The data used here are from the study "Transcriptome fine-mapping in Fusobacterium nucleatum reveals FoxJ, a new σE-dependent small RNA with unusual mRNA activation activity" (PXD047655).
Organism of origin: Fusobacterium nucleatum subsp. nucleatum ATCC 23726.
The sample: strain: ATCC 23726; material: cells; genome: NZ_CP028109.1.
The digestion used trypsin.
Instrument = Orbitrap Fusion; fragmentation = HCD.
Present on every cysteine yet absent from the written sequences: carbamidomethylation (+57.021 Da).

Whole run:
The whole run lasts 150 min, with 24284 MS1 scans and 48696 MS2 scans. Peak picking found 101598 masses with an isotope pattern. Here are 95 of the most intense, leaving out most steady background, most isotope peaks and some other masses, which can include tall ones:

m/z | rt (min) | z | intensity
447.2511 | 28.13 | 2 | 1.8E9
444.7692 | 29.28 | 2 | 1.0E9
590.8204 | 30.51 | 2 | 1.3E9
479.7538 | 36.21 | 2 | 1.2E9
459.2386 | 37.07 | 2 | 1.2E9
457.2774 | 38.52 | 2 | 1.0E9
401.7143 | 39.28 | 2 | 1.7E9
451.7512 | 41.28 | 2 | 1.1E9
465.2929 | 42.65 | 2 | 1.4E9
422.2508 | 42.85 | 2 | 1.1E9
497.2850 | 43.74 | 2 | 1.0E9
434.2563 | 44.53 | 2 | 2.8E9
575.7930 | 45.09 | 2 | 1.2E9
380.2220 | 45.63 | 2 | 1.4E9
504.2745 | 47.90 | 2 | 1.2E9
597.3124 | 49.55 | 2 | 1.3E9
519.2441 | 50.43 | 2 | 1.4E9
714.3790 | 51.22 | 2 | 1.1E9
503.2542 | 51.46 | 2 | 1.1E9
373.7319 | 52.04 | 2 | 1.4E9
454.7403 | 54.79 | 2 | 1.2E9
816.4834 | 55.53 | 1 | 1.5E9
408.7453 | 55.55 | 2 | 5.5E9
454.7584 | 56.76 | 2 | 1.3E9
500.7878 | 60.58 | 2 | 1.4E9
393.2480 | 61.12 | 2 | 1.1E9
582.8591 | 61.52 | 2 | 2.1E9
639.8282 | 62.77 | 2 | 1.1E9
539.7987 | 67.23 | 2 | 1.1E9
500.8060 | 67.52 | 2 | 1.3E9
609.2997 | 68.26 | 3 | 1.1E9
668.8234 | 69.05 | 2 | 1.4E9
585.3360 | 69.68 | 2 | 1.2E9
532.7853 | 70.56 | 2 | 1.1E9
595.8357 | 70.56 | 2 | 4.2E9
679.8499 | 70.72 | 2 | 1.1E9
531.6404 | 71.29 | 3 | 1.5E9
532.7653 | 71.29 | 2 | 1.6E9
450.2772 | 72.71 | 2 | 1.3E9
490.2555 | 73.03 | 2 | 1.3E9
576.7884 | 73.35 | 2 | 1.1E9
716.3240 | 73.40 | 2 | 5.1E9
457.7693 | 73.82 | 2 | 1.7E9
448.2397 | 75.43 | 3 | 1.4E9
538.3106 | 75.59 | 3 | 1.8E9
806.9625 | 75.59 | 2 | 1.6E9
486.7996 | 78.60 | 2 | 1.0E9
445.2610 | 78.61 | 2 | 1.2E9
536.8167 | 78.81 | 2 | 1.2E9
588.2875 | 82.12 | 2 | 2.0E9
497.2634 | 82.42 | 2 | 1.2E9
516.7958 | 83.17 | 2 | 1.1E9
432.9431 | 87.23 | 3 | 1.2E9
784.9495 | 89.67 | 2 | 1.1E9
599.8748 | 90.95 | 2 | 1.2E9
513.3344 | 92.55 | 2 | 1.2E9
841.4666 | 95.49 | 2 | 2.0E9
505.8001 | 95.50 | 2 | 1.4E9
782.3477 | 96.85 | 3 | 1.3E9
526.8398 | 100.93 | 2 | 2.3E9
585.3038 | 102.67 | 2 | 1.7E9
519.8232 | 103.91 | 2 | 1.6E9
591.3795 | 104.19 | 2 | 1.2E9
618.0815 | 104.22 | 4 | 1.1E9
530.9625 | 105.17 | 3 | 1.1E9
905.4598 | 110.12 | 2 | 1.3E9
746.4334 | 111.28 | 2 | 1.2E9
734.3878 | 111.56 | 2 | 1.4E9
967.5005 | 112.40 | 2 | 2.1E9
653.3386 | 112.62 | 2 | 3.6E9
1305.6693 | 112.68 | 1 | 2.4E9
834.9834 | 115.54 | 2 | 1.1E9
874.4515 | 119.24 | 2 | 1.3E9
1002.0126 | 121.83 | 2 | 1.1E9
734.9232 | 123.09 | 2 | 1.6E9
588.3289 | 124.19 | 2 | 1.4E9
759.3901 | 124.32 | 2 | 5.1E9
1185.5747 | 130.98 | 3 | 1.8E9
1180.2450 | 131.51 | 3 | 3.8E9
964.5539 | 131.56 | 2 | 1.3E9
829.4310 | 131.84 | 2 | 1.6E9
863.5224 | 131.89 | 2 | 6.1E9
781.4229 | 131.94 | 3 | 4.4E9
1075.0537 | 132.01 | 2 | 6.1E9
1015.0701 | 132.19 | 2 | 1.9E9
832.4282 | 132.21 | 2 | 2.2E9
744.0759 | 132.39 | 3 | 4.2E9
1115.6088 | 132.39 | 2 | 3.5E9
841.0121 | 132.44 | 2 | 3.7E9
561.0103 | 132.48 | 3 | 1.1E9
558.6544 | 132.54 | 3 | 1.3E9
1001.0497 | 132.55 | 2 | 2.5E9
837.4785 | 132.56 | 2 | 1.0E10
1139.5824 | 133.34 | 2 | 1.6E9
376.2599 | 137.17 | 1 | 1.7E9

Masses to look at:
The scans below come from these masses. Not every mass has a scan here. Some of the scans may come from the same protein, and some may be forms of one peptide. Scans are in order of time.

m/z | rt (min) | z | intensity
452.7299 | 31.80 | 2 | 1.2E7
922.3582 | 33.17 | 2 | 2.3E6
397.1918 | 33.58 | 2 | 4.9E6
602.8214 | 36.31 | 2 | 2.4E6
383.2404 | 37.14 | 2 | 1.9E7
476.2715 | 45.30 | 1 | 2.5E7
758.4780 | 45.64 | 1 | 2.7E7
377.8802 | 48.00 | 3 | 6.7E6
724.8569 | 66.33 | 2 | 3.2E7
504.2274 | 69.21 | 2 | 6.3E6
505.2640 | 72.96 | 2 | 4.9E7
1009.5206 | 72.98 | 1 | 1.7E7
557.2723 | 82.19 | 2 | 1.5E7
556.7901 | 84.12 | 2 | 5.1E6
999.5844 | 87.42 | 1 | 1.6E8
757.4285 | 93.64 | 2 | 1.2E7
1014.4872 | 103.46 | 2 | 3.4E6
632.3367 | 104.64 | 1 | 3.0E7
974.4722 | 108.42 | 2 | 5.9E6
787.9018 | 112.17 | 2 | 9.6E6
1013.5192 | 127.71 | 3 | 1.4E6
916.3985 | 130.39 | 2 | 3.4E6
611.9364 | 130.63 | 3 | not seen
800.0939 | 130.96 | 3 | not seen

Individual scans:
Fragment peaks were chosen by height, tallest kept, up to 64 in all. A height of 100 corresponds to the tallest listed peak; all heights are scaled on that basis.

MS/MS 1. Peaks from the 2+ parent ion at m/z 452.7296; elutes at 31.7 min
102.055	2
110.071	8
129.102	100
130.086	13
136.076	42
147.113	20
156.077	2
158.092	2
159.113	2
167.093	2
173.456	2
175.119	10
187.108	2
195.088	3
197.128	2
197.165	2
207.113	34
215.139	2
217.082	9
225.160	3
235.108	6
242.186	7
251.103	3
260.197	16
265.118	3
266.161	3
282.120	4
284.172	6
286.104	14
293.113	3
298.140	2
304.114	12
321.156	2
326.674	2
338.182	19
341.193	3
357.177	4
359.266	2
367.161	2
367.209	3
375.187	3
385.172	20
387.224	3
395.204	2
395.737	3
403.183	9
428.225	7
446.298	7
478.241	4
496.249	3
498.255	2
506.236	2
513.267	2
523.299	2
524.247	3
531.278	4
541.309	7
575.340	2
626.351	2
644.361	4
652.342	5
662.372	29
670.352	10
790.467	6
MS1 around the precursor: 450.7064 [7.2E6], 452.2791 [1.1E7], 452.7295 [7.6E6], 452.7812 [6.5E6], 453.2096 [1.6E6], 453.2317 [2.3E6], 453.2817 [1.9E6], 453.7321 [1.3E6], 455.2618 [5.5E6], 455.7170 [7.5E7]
Peak annotations:
ion	m/z
y1	147.113
y2	284.172
y3	341.193
y4	428.225
y5	541.309
y6	670.352
b2	235.108
y1-H2O	129.102
y1-NH3	130.086
y2-H2O	266.161
y5-H2O	523.299
y6-H2O	652.342
y6-H2O²⁺	326.674
a2	207.113
int. SGH	282.120
int. LSGH	395.204
Imm-E	102.055
Imm-H	110.071
Imm-Y	136.076
Plausible peptides:
1) AYELSGHK (prob. 0.99)
Protein: FAD:protein FMN transferase (HMPREF0397_1843, D5RF58)
Likely interfering peptide: LKSESVIK/2 at m/z 452.28, with b2 242.186, y2 260.197, y3 359.266, y4 446.298, y5 575.340, b6 644.361, y6 662.372, y7 790.467

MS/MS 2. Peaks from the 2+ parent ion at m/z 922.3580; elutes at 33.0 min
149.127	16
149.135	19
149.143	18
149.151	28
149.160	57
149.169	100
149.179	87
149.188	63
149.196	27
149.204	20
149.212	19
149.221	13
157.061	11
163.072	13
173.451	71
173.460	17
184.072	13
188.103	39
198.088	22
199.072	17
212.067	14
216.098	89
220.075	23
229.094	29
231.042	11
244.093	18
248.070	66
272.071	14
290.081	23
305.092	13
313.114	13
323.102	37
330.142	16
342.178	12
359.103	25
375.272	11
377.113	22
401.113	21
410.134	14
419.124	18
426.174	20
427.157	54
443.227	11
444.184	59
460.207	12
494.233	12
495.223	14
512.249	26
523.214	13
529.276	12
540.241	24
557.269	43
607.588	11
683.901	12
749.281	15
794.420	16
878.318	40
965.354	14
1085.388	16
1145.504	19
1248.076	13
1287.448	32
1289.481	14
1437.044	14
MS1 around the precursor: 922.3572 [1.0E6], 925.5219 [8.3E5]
Peak annotations:
ion	m/z
y2	163.072
y3	323.102
y4	410.134
y9	1085.388
y11	1287.448
b2	216.098
b3	330.142
b4	444.184
b5	557.269
b10	1145.504
y3-H2O	305.092
y13-NH3²⁺	749.281
b2-H2O	198.088
b2-NH3	199.072
b3-NH3	313.114
b4-H2O	426.174
b4-NH3	427.157
b5-NH3	540.241
a2	188.103
a5	529.276
int. NNI	342.178
int. CES-H2O	359.103
int. CES	377.113
int. EEC-H2O	401.113
int. EEC	419.124
int. TNNI	443.227
int. SDKE	460.207
Plausible peptides:
1) NTNNISDKEECESCSG (prob. 0.99)
Protein: Ribonucleoside-diphosphate reductase (HMPREF0397_1717, D5RET2)

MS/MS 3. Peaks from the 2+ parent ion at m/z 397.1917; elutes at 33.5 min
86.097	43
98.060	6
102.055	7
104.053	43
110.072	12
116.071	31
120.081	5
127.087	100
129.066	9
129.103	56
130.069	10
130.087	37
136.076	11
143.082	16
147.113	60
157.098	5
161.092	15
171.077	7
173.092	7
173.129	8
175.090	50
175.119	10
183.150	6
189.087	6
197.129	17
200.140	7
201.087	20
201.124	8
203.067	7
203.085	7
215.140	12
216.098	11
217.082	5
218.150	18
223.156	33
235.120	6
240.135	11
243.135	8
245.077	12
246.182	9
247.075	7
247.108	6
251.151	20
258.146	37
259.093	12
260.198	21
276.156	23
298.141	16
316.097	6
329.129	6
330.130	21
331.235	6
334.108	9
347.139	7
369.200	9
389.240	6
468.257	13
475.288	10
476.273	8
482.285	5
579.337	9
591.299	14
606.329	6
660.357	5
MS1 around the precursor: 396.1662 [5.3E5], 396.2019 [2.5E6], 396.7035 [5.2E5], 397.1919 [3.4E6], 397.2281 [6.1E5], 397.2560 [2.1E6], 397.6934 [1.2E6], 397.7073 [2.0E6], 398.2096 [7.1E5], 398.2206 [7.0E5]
Peak annotations:
ion	m/z
y1	147.113
y2	276.156
y3	389.240
y4	476.273
y5	591.299
b2	203.085
y1-H2O	129.103
y1-NH3	130.087
y2-H2O	258.146
a2	175.090
int. MDS-H2O	316.097
int. MDS	334.108
Imm-L/I	86.097
Imm-E	102.055
Imm-M	104.053
Plausible peptides:
1) AMDSIEK (prob. 0.98)
Protein: FAD:protein FMN transferase (HMPREF0397_1843, D5RF58)

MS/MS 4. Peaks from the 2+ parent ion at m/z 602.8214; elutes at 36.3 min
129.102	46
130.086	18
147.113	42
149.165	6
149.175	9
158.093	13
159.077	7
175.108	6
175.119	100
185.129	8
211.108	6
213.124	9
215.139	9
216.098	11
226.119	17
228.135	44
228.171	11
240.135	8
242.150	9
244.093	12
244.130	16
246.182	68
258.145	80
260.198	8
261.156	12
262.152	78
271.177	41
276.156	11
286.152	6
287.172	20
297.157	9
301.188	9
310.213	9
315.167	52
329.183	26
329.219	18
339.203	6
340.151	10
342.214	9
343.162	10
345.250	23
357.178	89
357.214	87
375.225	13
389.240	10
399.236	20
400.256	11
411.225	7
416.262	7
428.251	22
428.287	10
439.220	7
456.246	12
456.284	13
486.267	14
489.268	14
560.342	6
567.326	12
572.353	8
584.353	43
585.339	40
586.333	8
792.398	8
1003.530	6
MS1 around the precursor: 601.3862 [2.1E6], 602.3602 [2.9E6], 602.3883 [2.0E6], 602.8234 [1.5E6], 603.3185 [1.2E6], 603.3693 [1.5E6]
Peak annotations:
ion	m/z
y1	147.113
y2	261.156
y6²⁺	340.151
y7	792.398
y1-H2O	129.102
y1-NH3	130.086
y2-NH3	244.130
b3-NH3	297.157
Plausible peptides:
1) KGQVIATMDNK (prob. 0.80)
2) EVKVMNQVEK as its M+1 isotope (prob. 0.05)
3) anything else (prob. 0.15)
Protein: Efflux transporter, RND family, MFP subunit (HMPREF0397_2088, D5RFV3), if the peptide is right

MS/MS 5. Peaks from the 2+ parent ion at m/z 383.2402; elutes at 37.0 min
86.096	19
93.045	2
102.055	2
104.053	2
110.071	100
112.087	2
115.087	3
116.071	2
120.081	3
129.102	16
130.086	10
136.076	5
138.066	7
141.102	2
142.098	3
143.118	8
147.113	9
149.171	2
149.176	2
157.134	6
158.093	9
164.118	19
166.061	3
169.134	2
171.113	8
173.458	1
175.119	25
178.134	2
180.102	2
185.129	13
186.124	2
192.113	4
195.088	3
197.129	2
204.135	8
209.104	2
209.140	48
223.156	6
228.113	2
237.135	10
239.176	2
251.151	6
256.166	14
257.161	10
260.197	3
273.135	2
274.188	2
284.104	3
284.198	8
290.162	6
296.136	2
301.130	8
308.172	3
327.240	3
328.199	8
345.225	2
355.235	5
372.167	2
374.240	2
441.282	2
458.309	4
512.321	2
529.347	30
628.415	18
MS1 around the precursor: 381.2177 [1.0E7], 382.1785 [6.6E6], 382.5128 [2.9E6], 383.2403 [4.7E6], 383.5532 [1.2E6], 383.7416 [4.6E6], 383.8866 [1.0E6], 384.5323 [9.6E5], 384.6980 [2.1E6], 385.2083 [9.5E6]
Peak annotations:
ion	m/z
y1	175.119
y2	274.188
y3	345.225
y4	458.309
y5	529.347
y6	628.415
b2	237.135
b3	308.172
y1-NH3	158.093
y2-NH3	257.161
y3-NH3	328.199
y4-NH3	441.282
y5-NH3	512.321
b3-H2O	290.162
a2	209.140
int. VA-CO	143.118
int. AL-CO	157.134
int. VA	171.113
int. AL	185.129
int. ALA	256.166
int. VAL	284.198
int. VALA	355.235
Imm-L/I	86.096
Imm-H	110.071
Imm-R-NH3	112.087
Plausible peptides:
1) HVALAVR (prob. 0.99)
Protein: Ribonucleoside-diphosphate reductase (HMPREF0397_1717, D5RET2)

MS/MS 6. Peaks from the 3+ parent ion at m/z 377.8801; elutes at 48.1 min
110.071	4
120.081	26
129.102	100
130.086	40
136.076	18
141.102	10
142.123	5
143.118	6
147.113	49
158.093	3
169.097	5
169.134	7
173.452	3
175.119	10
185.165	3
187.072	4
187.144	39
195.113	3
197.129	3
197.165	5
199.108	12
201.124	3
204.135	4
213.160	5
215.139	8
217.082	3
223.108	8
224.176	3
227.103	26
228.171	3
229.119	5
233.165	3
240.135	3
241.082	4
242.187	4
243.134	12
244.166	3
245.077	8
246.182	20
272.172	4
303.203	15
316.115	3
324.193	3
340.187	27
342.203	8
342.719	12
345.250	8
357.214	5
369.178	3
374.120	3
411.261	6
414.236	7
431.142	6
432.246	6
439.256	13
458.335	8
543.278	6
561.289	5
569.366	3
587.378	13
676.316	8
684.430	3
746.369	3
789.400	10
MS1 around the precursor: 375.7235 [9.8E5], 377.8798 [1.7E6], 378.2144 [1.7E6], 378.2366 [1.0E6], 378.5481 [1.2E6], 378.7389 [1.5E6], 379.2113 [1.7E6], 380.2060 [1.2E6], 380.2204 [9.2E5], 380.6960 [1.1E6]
Peak annotations:
ion	m/z
y1	147.113
y2	246.182
y3	303.203
y4	432.246
y5	561.289
y6	676.316
y7	789.400
b2	215.139
y1-H2O	129.102
y1-NH3	130.086
y2-H2O	228.171
y4-H2O	414.236
y5-H2O	543.278
b2-H2O	197.129
a2	187.144
int. EEG	316.115
int. KLD	357.214
int. DEE	374.120
int. DEEG	431.142
Plausible peptides:
1) TIKLDEEGVK (prob. 0.99)
Protein: FAD:protein FMN transferase (HMPREF0397_1843, D5RF58)
Likely interfering peptide: APEIVVK/2 at m/z 378.24, with b2 169.097, y3 345.250, y4 458.335, y5 587.378, y6 684.430

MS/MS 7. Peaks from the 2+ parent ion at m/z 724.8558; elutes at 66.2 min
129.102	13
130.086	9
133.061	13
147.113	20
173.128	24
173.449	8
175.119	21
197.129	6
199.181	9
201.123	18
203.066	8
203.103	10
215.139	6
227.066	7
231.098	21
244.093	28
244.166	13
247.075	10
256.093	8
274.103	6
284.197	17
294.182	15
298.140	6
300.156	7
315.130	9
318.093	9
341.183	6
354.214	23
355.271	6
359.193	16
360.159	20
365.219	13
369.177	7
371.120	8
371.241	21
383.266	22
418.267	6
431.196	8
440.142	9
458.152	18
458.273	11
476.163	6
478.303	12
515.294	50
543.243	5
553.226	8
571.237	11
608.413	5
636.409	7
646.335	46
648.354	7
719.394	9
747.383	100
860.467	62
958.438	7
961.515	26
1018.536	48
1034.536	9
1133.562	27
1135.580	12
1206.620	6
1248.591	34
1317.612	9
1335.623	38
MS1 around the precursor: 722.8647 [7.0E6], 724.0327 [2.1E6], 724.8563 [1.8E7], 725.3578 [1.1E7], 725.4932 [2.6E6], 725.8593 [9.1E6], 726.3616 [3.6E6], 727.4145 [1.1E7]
Peak annotations:
ion	m/z
y1	175.119
y3	371.241
y4	458.273
y5	515.294
y6	646.335
y7	747.383
y8	860.467
y9	961.515
y10	1018.536
y11	1133.562
y12	1248.591
y13	1335.623
b2	201.123
y3-NH3	354.214
y13-H2O	1317.612
b3-H2O	298.140
b6-H2O	571.237
a2	173.128
int. PV	197.129
int. SD	203.066
int. TL	215.139
int. DGT-H2O	256.093
int. DGT	274.103
int. SDD	318.093
int. GSPV	341.183
Plausible peptides:
1) ISDDGTLTMGSPVR (prob. 0.99)
Protein: FAD:protein FMN transferase (HMPREF0397_1843, D5RF58)
Likely interfering peptide: DQATSDLATEASLK/2 at m/z 725.36, with y1 147.113, b2 244.093, b3 315.130, y4 418.267, y6 648.354, y7 719.394, y10 1034.536, y11 1135.580, y12 1206.620

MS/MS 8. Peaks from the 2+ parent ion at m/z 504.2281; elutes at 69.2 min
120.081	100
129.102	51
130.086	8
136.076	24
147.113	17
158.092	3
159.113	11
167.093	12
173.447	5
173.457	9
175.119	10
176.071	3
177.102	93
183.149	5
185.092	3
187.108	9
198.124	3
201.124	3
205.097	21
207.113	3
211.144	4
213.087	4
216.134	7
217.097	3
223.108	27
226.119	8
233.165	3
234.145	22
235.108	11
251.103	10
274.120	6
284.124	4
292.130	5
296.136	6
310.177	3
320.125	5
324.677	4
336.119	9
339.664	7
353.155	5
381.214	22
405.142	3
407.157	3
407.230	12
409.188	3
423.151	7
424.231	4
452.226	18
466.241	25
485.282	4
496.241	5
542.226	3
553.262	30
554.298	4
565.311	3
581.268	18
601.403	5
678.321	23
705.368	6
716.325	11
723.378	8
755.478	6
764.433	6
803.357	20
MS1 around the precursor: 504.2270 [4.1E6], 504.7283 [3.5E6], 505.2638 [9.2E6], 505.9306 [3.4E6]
Peak annotations:
ion	m/z
y1	147.113
y2	234.145
y3	381.214
y4	496.241
y5	553.262
y6	716.325
y7	803.357
b2	205.097
b3	292.130
y1-H2O	129.102
y1-NH3	130.086
y2-H2O	216.134
b3-H2O	274.120
a2	177.102
int. FS-CO	207.113
int. FS-H2O	217.097
int. SY-CO	223.108
int. FS	235.108
int. SY	251.103
int. GDF	320.125
int. YGD	336.119
int. GDFS	407.157
int. SYGD	423.151
Imm-F	120.081
Imm-Y	136.076
Plausible peptides:
1) GFSYGDFSK (prob. 0.99)
Protein: Ribonucleoside-diphosphate reductase (HMPREF0397_1717, D5RET2)

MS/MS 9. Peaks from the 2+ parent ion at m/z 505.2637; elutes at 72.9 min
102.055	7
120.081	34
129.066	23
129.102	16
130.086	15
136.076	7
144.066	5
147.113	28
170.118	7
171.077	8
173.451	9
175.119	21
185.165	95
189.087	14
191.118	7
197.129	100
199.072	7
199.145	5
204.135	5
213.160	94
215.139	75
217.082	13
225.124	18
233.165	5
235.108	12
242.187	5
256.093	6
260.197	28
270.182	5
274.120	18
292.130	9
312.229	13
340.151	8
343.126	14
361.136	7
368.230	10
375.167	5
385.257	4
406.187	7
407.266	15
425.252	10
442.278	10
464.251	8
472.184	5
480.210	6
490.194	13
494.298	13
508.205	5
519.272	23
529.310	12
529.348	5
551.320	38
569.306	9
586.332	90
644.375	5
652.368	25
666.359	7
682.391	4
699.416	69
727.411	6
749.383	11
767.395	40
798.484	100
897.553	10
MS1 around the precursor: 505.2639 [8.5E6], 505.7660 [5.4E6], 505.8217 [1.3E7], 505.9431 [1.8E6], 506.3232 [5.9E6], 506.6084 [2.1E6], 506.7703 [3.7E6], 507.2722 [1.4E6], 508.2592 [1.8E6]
Peak annotations:
ion	m/z
y1	147.113
y2	260.197
y3	407.266
y4	494.298
y5	551.320
y6	652.368
y7	767.395
y1-H2O	129.102
y1-NH3	130.086
y2-H2O	242.187
y7-H2O	749.383
b2-H2O	225.124
b3-H2O	340.151
a1	102.055
a2	215.139
int. GSF-H2O	274.120
int. GSF	292.130
int. DTGS	361.136
Imm-F	120.081
Plausible peptides:
1) EIDTGSFLK (prob. 0.99)
Protein: FAD:protein FMN transferase (HMPREF0397_1843, D5RF58)

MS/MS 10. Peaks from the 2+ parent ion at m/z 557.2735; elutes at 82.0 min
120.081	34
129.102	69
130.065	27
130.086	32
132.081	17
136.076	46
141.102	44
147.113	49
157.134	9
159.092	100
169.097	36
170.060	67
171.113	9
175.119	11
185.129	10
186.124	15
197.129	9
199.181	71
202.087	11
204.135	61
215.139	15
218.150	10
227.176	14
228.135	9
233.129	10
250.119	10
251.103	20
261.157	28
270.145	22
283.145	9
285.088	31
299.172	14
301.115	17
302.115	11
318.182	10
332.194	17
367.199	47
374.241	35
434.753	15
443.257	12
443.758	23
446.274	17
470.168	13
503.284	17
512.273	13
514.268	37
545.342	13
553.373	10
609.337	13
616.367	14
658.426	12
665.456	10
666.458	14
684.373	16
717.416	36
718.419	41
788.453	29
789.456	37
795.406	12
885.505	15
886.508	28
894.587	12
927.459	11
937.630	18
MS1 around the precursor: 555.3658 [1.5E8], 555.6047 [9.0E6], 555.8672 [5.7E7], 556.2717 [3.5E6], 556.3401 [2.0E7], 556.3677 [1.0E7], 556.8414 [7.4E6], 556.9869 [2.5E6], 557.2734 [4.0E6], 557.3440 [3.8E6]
Peak annotations:
ion	m/z
y1	147.113
y2	204.135
y3	367.199
y4	514.268
y6	684.373
y8	927.459
b2	302.115
y1-H2O	129.102
y1-NH3	130.086
y2-H2O	186.124
y7-NH3	795.406
b4-NH3	470.168
int. QGI	299.172
int. DQG	301.115
int. GIF	318.182
Imm-F	120.081
Imm-Y	136.076
Imm-W	159.092
Plausible peptides:
1) WDQGIFYGK (prob. 0.99)
Protein: Ribonucleoside-diphosphate reductase (HMPREF0397_1717, D5RET2)
Likely interfering peptide: LIPATLELGGK/2 at m/z 556.34, with b2 227.176, y3 261.157, y4 374.241, y5 503.284, y6 616.367, y7 717.416, y8 788.453, y9 885.505

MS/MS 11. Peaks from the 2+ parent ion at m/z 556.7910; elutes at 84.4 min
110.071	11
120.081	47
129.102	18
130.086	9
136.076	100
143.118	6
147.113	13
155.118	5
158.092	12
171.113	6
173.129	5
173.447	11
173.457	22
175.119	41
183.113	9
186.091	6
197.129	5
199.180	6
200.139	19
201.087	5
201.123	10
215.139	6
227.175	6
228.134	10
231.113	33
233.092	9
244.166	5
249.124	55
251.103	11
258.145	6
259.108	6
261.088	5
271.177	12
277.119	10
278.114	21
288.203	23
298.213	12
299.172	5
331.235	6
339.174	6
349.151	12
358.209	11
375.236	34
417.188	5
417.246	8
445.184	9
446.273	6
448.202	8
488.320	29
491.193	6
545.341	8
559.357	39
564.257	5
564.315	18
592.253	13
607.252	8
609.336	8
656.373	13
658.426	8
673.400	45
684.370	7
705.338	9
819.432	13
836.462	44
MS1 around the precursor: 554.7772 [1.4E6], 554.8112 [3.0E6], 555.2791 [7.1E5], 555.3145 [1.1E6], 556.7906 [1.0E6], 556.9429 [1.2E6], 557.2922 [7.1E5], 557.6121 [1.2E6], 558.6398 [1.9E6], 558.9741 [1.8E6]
Peak annotations:
ion	m/z
y1	175.119
y2	288.203
y3	375.236
y4	488.320
y5	559.357
y6	673.400
y7	836.462
b2	277.119
y1-NH3	158.092
y2-NH3	271.177
y3-NH3	358.209
y6-NH3	656.373
y7-NH3	819.432
b2-H2O	259.108
b5-H2O	607.252
a2	249.124
int. LS-CO	173.129
int. LS-H2O	183.113
int. LS	201.123
int. YN	278.114
int. NAL	299.172
int. YNA	349.151
Imm-F	120.081
Imm-Y	136.076
Plausible peptides:
1) EFYNALSLR (prob. 0.99)
Protein: Ribonucleoside-diphosphate reductase (HMPREF0397_1717, D5RET2)

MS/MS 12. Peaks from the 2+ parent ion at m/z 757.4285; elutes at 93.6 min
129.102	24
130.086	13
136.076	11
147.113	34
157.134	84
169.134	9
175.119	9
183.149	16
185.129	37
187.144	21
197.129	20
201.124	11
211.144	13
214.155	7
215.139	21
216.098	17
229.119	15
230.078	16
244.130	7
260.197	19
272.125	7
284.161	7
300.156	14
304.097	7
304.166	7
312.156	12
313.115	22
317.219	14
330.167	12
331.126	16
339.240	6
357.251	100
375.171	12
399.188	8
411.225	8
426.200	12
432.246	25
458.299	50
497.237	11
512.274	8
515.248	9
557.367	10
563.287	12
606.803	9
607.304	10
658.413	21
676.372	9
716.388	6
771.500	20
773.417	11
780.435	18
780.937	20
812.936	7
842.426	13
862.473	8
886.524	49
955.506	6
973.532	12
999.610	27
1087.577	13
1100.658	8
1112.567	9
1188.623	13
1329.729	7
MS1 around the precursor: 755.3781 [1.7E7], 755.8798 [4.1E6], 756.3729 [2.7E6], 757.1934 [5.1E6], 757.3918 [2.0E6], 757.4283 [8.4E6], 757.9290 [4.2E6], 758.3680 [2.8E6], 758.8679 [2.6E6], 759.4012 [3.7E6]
Peak annotations:
ion	m/z
y1	147.113
y2	260.197
y3	357.251
y4	458.299
y5	557.367
y6	658.413
y7	771.500
y8	886.524
y9	999.610
y10	1100.658
y12	1329.729
b2	185.129
b3	300.156
b5	515.248
y1-H2O	129.102
y1-NH3	130.086
y3-H2O	339.240
b5-H2O	497.237
a2	157.134
int. PL-CO	183.149
int. TI-CO	187.144
int. TI-H2O	197.129
int. TV	201.124
int. PL	211.144
int. TI	215.139
int. NT	216.098
int. LD	229.119
int. DN	230.078
int. TID-H2O	312.156
int. DNT-H2O	313.115
int. TID	330.167
int. DNT	331.126
Plausible peptides:
1) ALDNTIDLTVTPLK (prob. 0.99)
Protein: Ribonucleoside-diphosphate reductase (HMPREF0397_1717, D5RET2)

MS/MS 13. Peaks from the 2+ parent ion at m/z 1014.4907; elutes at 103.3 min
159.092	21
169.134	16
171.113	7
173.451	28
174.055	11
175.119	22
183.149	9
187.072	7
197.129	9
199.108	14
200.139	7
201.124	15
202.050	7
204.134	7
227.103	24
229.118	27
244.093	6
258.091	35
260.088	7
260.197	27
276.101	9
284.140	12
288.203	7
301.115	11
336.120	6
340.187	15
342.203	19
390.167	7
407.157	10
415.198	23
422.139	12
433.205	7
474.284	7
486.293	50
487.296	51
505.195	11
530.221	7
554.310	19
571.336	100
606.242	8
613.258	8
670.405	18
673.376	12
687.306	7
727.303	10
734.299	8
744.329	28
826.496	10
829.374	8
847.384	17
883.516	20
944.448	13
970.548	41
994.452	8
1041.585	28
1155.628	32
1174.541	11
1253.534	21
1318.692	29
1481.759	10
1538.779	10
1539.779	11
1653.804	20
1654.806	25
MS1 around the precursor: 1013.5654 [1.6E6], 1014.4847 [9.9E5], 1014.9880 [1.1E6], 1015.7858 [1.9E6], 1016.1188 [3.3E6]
Peak annotations:
ion	m/z
y1	175.119
y2	288.203
y3	474.284
y4	571.336
y5	670.405
y7	826.496
y8	883.516
y9	970.548
y10	1041.585
y11	1155.628
y12	1318.692
y13	1481.759
y14	1538.779
y15	1653.804
b3	276.101
y4-NH3	554.310
b3-H2O	258.091
int. N(deam)GY	336.120
Imm-W	159.092
y14+i	1539.779
y15+i	1654.806
Plausible peptides:
1) GSMVN(deam)GYYNASGGVVPWIR (prob. 0.90)
Protein: Ribonucleoside-diphosphate reductase (HMPREF0397_1717, D5RET2)

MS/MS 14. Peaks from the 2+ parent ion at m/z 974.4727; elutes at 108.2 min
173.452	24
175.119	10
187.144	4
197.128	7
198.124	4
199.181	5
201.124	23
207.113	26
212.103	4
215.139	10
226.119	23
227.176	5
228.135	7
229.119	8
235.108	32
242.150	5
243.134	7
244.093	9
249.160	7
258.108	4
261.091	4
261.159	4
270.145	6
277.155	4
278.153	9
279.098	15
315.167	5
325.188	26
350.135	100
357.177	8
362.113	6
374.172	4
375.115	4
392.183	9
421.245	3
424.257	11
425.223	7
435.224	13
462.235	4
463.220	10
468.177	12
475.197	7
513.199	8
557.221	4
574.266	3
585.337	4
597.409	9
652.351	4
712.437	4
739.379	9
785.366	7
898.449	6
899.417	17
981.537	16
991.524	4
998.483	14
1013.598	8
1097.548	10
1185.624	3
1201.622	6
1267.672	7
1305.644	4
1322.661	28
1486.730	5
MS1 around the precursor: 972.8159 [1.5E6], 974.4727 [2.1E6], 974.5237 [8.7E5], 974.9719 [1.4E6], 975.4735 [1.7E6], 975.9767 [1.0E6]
Peak annotations:
ion	m/z
y2	278.153
y3	425.223
y5	652.351
y6	739.379
y7	899.417
y8	998.483
y9	1097.548
y11	1322.661
b2	235.108
b3	350.135
b4	463.220
y11-NH3	1305.644
a2	207.113
a4	435.224
int. PQ-CO	198.124
int. DI-CO	201.124
int. PQ	226.119
int. QV	228.135
int. DI	229.119
int. IY-CO	249.160
int. LF	261.159
int. IY	277.155
int. YD	279.098
int. SNL	315.167
int. PQV	325.188
int. CSN	362.113
int. YDI	392.183
int. PQVV	424.257
int. SNLF	462.235
int. CSNL	475.197
Plausible peptides:
1) AYDIYPQVVCSNLFMK (prob. 0.99)
Protein: Ribonucleoside-diphosphate reductase (HMPREF0397_1717, D5RET2)

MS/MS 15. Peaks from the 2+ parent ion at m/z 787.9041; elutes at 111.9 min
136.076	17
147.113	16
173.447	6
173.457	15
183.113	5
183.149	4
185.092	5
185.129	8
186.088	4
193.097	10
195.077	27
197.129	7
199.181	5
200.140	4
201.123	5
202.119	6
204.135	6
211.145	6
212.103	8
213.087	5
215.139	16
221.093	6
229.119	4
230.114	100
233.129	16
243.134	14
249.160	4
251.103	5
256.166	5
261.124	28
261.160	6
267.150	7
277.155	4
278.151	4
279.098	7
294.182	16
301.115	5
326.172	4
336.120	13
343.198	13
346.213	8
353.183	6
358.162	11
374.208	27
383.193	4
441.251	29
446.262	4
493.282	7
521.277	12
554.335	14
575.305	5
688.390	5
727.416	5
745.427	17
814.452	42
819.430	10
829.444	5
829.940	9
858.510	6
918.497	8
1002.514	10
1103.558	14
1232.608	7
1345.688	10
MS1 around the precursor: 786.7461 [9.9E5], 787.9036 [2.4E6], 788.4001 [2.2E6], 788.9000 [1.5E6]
Peak annotations:
ion	m/z
y1	147.113
y2	294.182
y3	441.251
y4	554.335
y6	814.452
y8	1002.514
y9	1103.558
y10	1232.608
y11	1345.688
b2	230.114
b3	343.198
y2-NH3	277.155
b2-H2O	212.103
b2-NH3	213.087
b3-NH3	326.172
a2	202.119
int. PY-CO	233.129
int. PY	261.124
int. IF	261.160
int. PYI	374.208
int. PYIF	521.277
Imm-Y	136.076
Plausible peptides:
1) TQLETGMPYIFFK (prob. 0.99)
Protein: Ribonucleoside-diphosphate reductase (HMPREF0397_1717, D5RET2)
Likely interfering peptide: LEDANLVMIEDLAK/2 at m/z 787.41, with b2 243.134, b3 358.162, y4 446.262, y5 575.305, y6 688.390, y7 819.430, y8 918.497

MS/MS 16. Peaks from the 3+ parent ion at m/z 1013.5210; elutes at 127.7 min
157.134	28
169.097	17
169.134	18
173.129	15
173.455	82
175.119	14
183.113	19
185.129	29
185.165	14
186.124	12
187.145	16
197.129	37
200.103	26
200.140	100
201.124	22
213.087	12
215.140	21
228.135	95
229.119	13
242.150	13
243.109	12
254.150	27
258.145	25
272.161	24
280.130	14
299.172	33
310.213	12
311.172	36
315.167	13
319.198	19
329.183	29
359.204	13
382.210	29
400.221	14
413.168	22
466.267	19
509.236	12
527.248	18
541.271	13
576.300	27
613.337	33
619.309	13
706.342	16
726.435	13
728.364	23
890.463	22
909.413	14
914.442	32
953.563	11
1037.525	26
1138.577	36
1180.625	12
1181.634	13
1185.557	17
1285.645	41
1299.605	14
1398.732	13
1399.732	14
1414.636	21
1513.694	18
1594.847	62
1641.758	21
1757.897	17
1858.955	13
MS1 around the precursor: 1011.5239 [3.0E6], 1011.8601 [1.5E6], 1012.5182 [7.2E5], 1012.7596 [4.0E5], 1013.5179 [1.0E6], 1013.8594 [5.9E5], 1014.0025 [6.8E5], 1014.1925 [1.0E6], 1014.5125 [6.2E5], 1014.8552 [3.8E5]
Peak annotations:
ion	m/z
y5	576.300
y8	890.463
y9	1037.525
y10	1138.577
y11	1285.645
y12	1398.732
y14	1594.847
y15	1757.897
y16	1858.955
b2	228.135
b3	299.172
b5	541.271
y2-H2O	258.145
a2	200.140
int. PVI	310.213
int. NLT-H2O	311.172
int. SIN	315.167
int. NLT	329.183
int. PDSIN	527.248
y12+i	1399.732
Plausible peptides:
1) NIAQNPDSINLTYPVIFTFSNLGKDEK (prob. 0.90)
Protein: Efflux transporter, RND family, MFP subunit (HMPREF0397_2088, D5RFV3)

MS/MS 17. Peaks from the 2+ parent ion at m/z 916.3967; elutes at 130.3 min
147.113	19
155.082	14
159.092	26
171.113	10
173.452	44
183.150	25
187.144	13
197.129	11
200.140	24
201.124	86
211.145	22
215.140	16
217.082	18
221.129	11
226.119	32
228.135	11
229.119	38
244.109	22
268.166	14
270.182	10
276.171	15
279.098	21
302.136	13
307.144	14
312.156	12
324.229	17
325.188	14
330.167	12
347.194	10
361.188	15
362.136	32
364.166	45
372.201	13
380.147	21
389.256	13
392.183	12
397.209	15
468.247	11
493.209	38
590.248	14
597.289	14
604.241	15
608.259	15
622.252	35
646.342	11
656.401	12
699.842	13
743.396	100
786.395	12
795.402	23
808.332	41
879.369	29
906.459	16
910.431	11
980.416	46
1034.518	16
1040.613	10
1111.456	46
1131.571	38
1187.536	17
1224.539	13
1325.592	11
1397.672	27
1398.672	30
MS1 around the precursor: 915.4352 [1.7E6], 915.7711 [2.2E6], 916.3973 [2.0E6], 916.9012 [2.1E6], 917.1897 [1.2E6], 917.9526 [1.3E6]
Peak annotations:
ion	m/z
y1	147.113
y2	307.144
y3	364.166
y4	493.209
y5	622.252
y6	808.332
y7	879.369
y8	980.416
y9	1111.456
y10	1224.539
y11	1325.592
b2	229.119
b3	392.183
b5	608.259
y5-H2O	604.241
b5-H2O	590.248
a2	201.124
int. DTL-H2O	312.156
int. DTL	330.167
int. YDT-H2O	362.136
int. YDT	380.147
Imm-W	159.092
Plausible peptides:
1) DIYDTLMTAWEEGCK (prob. 0.99)
Protein: Ribonucleoside-diphosphate reductase (HMPREF0397_1717, D5RET2)
Likely interfering peptide: SGAGNDFLGWLDLPINYDKEEFSR/3 at m/z 915.11, with y6 795.402, y7 910.431, y9 1187.536, y11 1397.672

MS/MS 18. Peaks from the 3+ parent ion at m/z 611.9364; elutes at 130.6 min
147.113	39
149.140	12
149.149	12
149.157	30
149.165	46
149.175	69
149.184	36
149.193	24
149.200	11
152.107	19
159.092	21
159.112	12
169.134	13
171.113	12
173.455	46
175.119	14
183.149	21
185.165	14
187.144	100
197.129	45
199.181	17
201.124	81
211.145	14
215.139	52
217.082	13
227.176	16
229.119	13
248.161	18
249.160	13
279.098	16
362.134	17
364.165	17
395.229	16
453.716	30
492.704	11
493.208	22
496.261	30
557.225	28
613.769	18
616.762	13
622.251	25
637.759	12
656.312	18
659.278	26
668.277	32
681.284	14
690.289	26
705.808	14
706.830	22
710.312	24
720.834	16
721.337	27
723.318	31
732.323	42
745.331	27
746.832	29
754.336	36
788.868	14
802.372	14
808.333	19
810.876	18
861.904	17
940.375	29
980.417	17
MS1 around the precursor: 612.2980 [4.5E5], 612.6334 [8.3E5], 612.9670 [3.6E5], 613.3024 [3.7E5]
Peak annotations:
ion	m/z
y1	147.113
y3	364.165
y4	493.208
y5	622.251
y6	808.333
y8	980.417
b2	229.119
b6	721.337
a2	201.124
Imm-W	159.092
Plausible peptides:
1) DIYDTLMTAWEEGCK as its M+2 isotope (prob. 0.95)
Protein: Ribonucleoside-diphosphate reductase (HMPREF0397_1717, D5RET2)

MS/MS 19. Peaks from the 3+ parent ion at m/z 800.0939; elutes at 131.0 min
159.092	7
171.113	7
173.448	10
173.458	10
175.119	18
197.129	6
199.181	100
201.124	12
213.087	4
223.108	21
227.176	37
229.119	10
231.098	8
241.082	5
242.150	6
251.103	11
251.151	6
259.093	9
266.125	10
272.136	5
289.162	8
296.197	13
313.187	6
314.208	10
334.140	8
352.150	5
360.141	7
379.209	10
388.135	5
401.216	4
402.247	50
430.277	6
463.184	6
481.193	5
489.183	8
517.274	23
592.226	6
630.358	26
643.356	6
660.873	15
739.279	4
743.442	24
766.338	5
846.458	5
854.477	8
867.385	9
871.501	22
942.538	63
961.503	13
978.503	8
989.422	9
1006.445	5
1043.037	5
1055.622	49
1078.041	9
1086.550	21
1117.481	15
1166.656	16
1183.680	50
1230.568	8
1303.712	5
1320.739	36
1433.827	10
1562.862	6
Peak annotations:
ion	m/z
y1	175.119
y2	289.162
y3	402.247
y4	517.274
y5	630.358
y6	743.442
y7	871.501
y8	942.538
y9	1055.622
y10	1183.680
y11	1320.739
y11²⁺	660.873
y12	1433.827
y13	1562.862
y14²⁺	846.458
y16²⁺	961.503
y17²⁺	1043.037
y18²⁺	1086.550
b2	227.176
b3	314.208
y2-NH3	272.136
y7-NH3	854.477
y10-NH3	1166.656
y11-NH3	1303.712
y18-NH3²⁺	1078.041
b3-H2O	296.197
a2	199.181
int. LS	201.124
int. TE-H2O	213.087
int. SY-CO	223.108
int. ID	229.119
int. TE	231.098
int. EE-H2O	241.082
int. QI	242.150
int. SY	251.103
int. LH	251.151
int. EE	259.093
int. HQ	266.125
int. QIA	313.187
int. SYT-H2O	334.140
int. SYT	352.150
int. TEE	360.141
int. LHQ	379.209
int. EEE	388.135
int. SYTE	481.193
int. TEEE	489.183
Plausible peptides:
1) LLSYTEEELHQIAQLIDINR (prob. 0.99)
Protein: Ribonucleoside-diphosphate reductase (HMPREF0397_1717, D5RET2)

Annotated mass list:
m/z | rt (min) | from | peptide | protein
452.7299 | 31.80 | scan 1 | AYELSGHK | FAD:protein FMN transferase (D5RF58)
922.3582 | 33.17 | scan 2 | NTNNISDKEECESCSG | Ribonucleoside-diphosphate reductase (D5RET2)
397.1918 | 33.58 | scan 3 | AMDSIEK | FAD:protein FMN transferase (D5RF58)
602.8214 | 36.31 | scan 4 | KGQVIATMDNK (uncertain) | Efflux transporter, RND family, MFP subunit (D5RFV3), if the peptide is right
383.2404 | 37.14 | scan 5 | HVALAVR | Ribonucleoside-diphosphate reductase (D5RET2)
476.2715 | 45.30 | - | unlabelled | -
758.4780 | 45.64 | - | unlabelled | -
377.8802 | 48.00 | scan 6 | TIKLDEEGVK | FAD:protein FMN transferase (D5RF58)
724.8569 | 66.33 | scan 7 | ISDDGTLTMGSPVR | FAD:protein FMN transferase (D5RF58)
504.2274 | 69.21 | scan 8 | GFSYGDFSK | Ribonucleoside-diphosphate reductase (D5RET2)
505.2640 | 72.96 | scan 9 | EIDTGSFLK | FAD:protein FMN transferase (D5RF58)
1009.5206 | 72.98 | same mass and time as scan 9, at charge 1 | EIDTGSFLK | FAD:protein FMN transferase (D5RF58)
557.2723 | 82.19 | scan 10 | WDQGIFYGK | Ribonucleoside-diphosphate reductase (D5RET2)
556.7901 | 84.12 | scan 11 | EFYNALSLR | Ribonucleoside-diphosphate reductase (D5RET2)
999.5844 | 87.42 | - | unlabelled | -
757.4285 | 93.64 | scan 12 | ALDNTIDLTVTPLK | Ribonucleoside-diphosphate reductase (D5RET2)
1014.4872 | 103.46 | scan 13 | GSMVN(deam)GYYNASGGVVPWIR | Ribonucleoside-diphosphate reductase (D5RET2)
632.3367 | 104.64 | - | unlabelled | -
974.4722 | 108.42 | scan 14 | AYDIYPQVVCSNLFMK | Ribonucleoside-diphosphate reductase (D5RET2)
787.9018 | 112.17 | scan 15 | TQLETGMPYIFFK | Ribonucleoside-diphosphate reductase (D5RET2)
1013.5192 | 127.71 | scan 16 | NIAQNPDSINLTYPVIFTFSNLGKDEK | Efflux transporter, RND family, MFP subunit (D5RFV3)
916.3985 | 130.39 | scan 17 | DIYDTLMTAWEEGCK | Ribonucleoside-diphosphate reductase (D5RET2)
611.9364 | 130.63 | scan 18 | DIYDTLMTAWEEGCK as its M+2 isotope | Ribonucleoside-diphosphate reductase (D5RET2)
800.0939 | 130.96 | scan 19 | LLSYTEEELHQIAQLIDINR | Ribonucleoside-diphosphate reductase (D5RET2)

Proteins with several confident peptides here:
- Scans 1, 3, 6, 7 and 9: 5 peptides of FAD:protein FMN transferase (HMPREF0397_1843, D5RF58). These scans cover residues 53-59, 90-99, 107-114 and 160-182 of its 339 residues.
- Scans 2, 5, 8, 10, 11, 12, 13, 14, 15, 17, 18 and 19: 11 peptides of Ribonucleoside-diphosphate reductase (HMPREF0397_1717, D5RET2). These scans cover residues 98-106, 121-140, 195-203, 265-283, 330-345, 408-420, 493-513, 583-591, 715-729 and 740-755 of its 755 residues.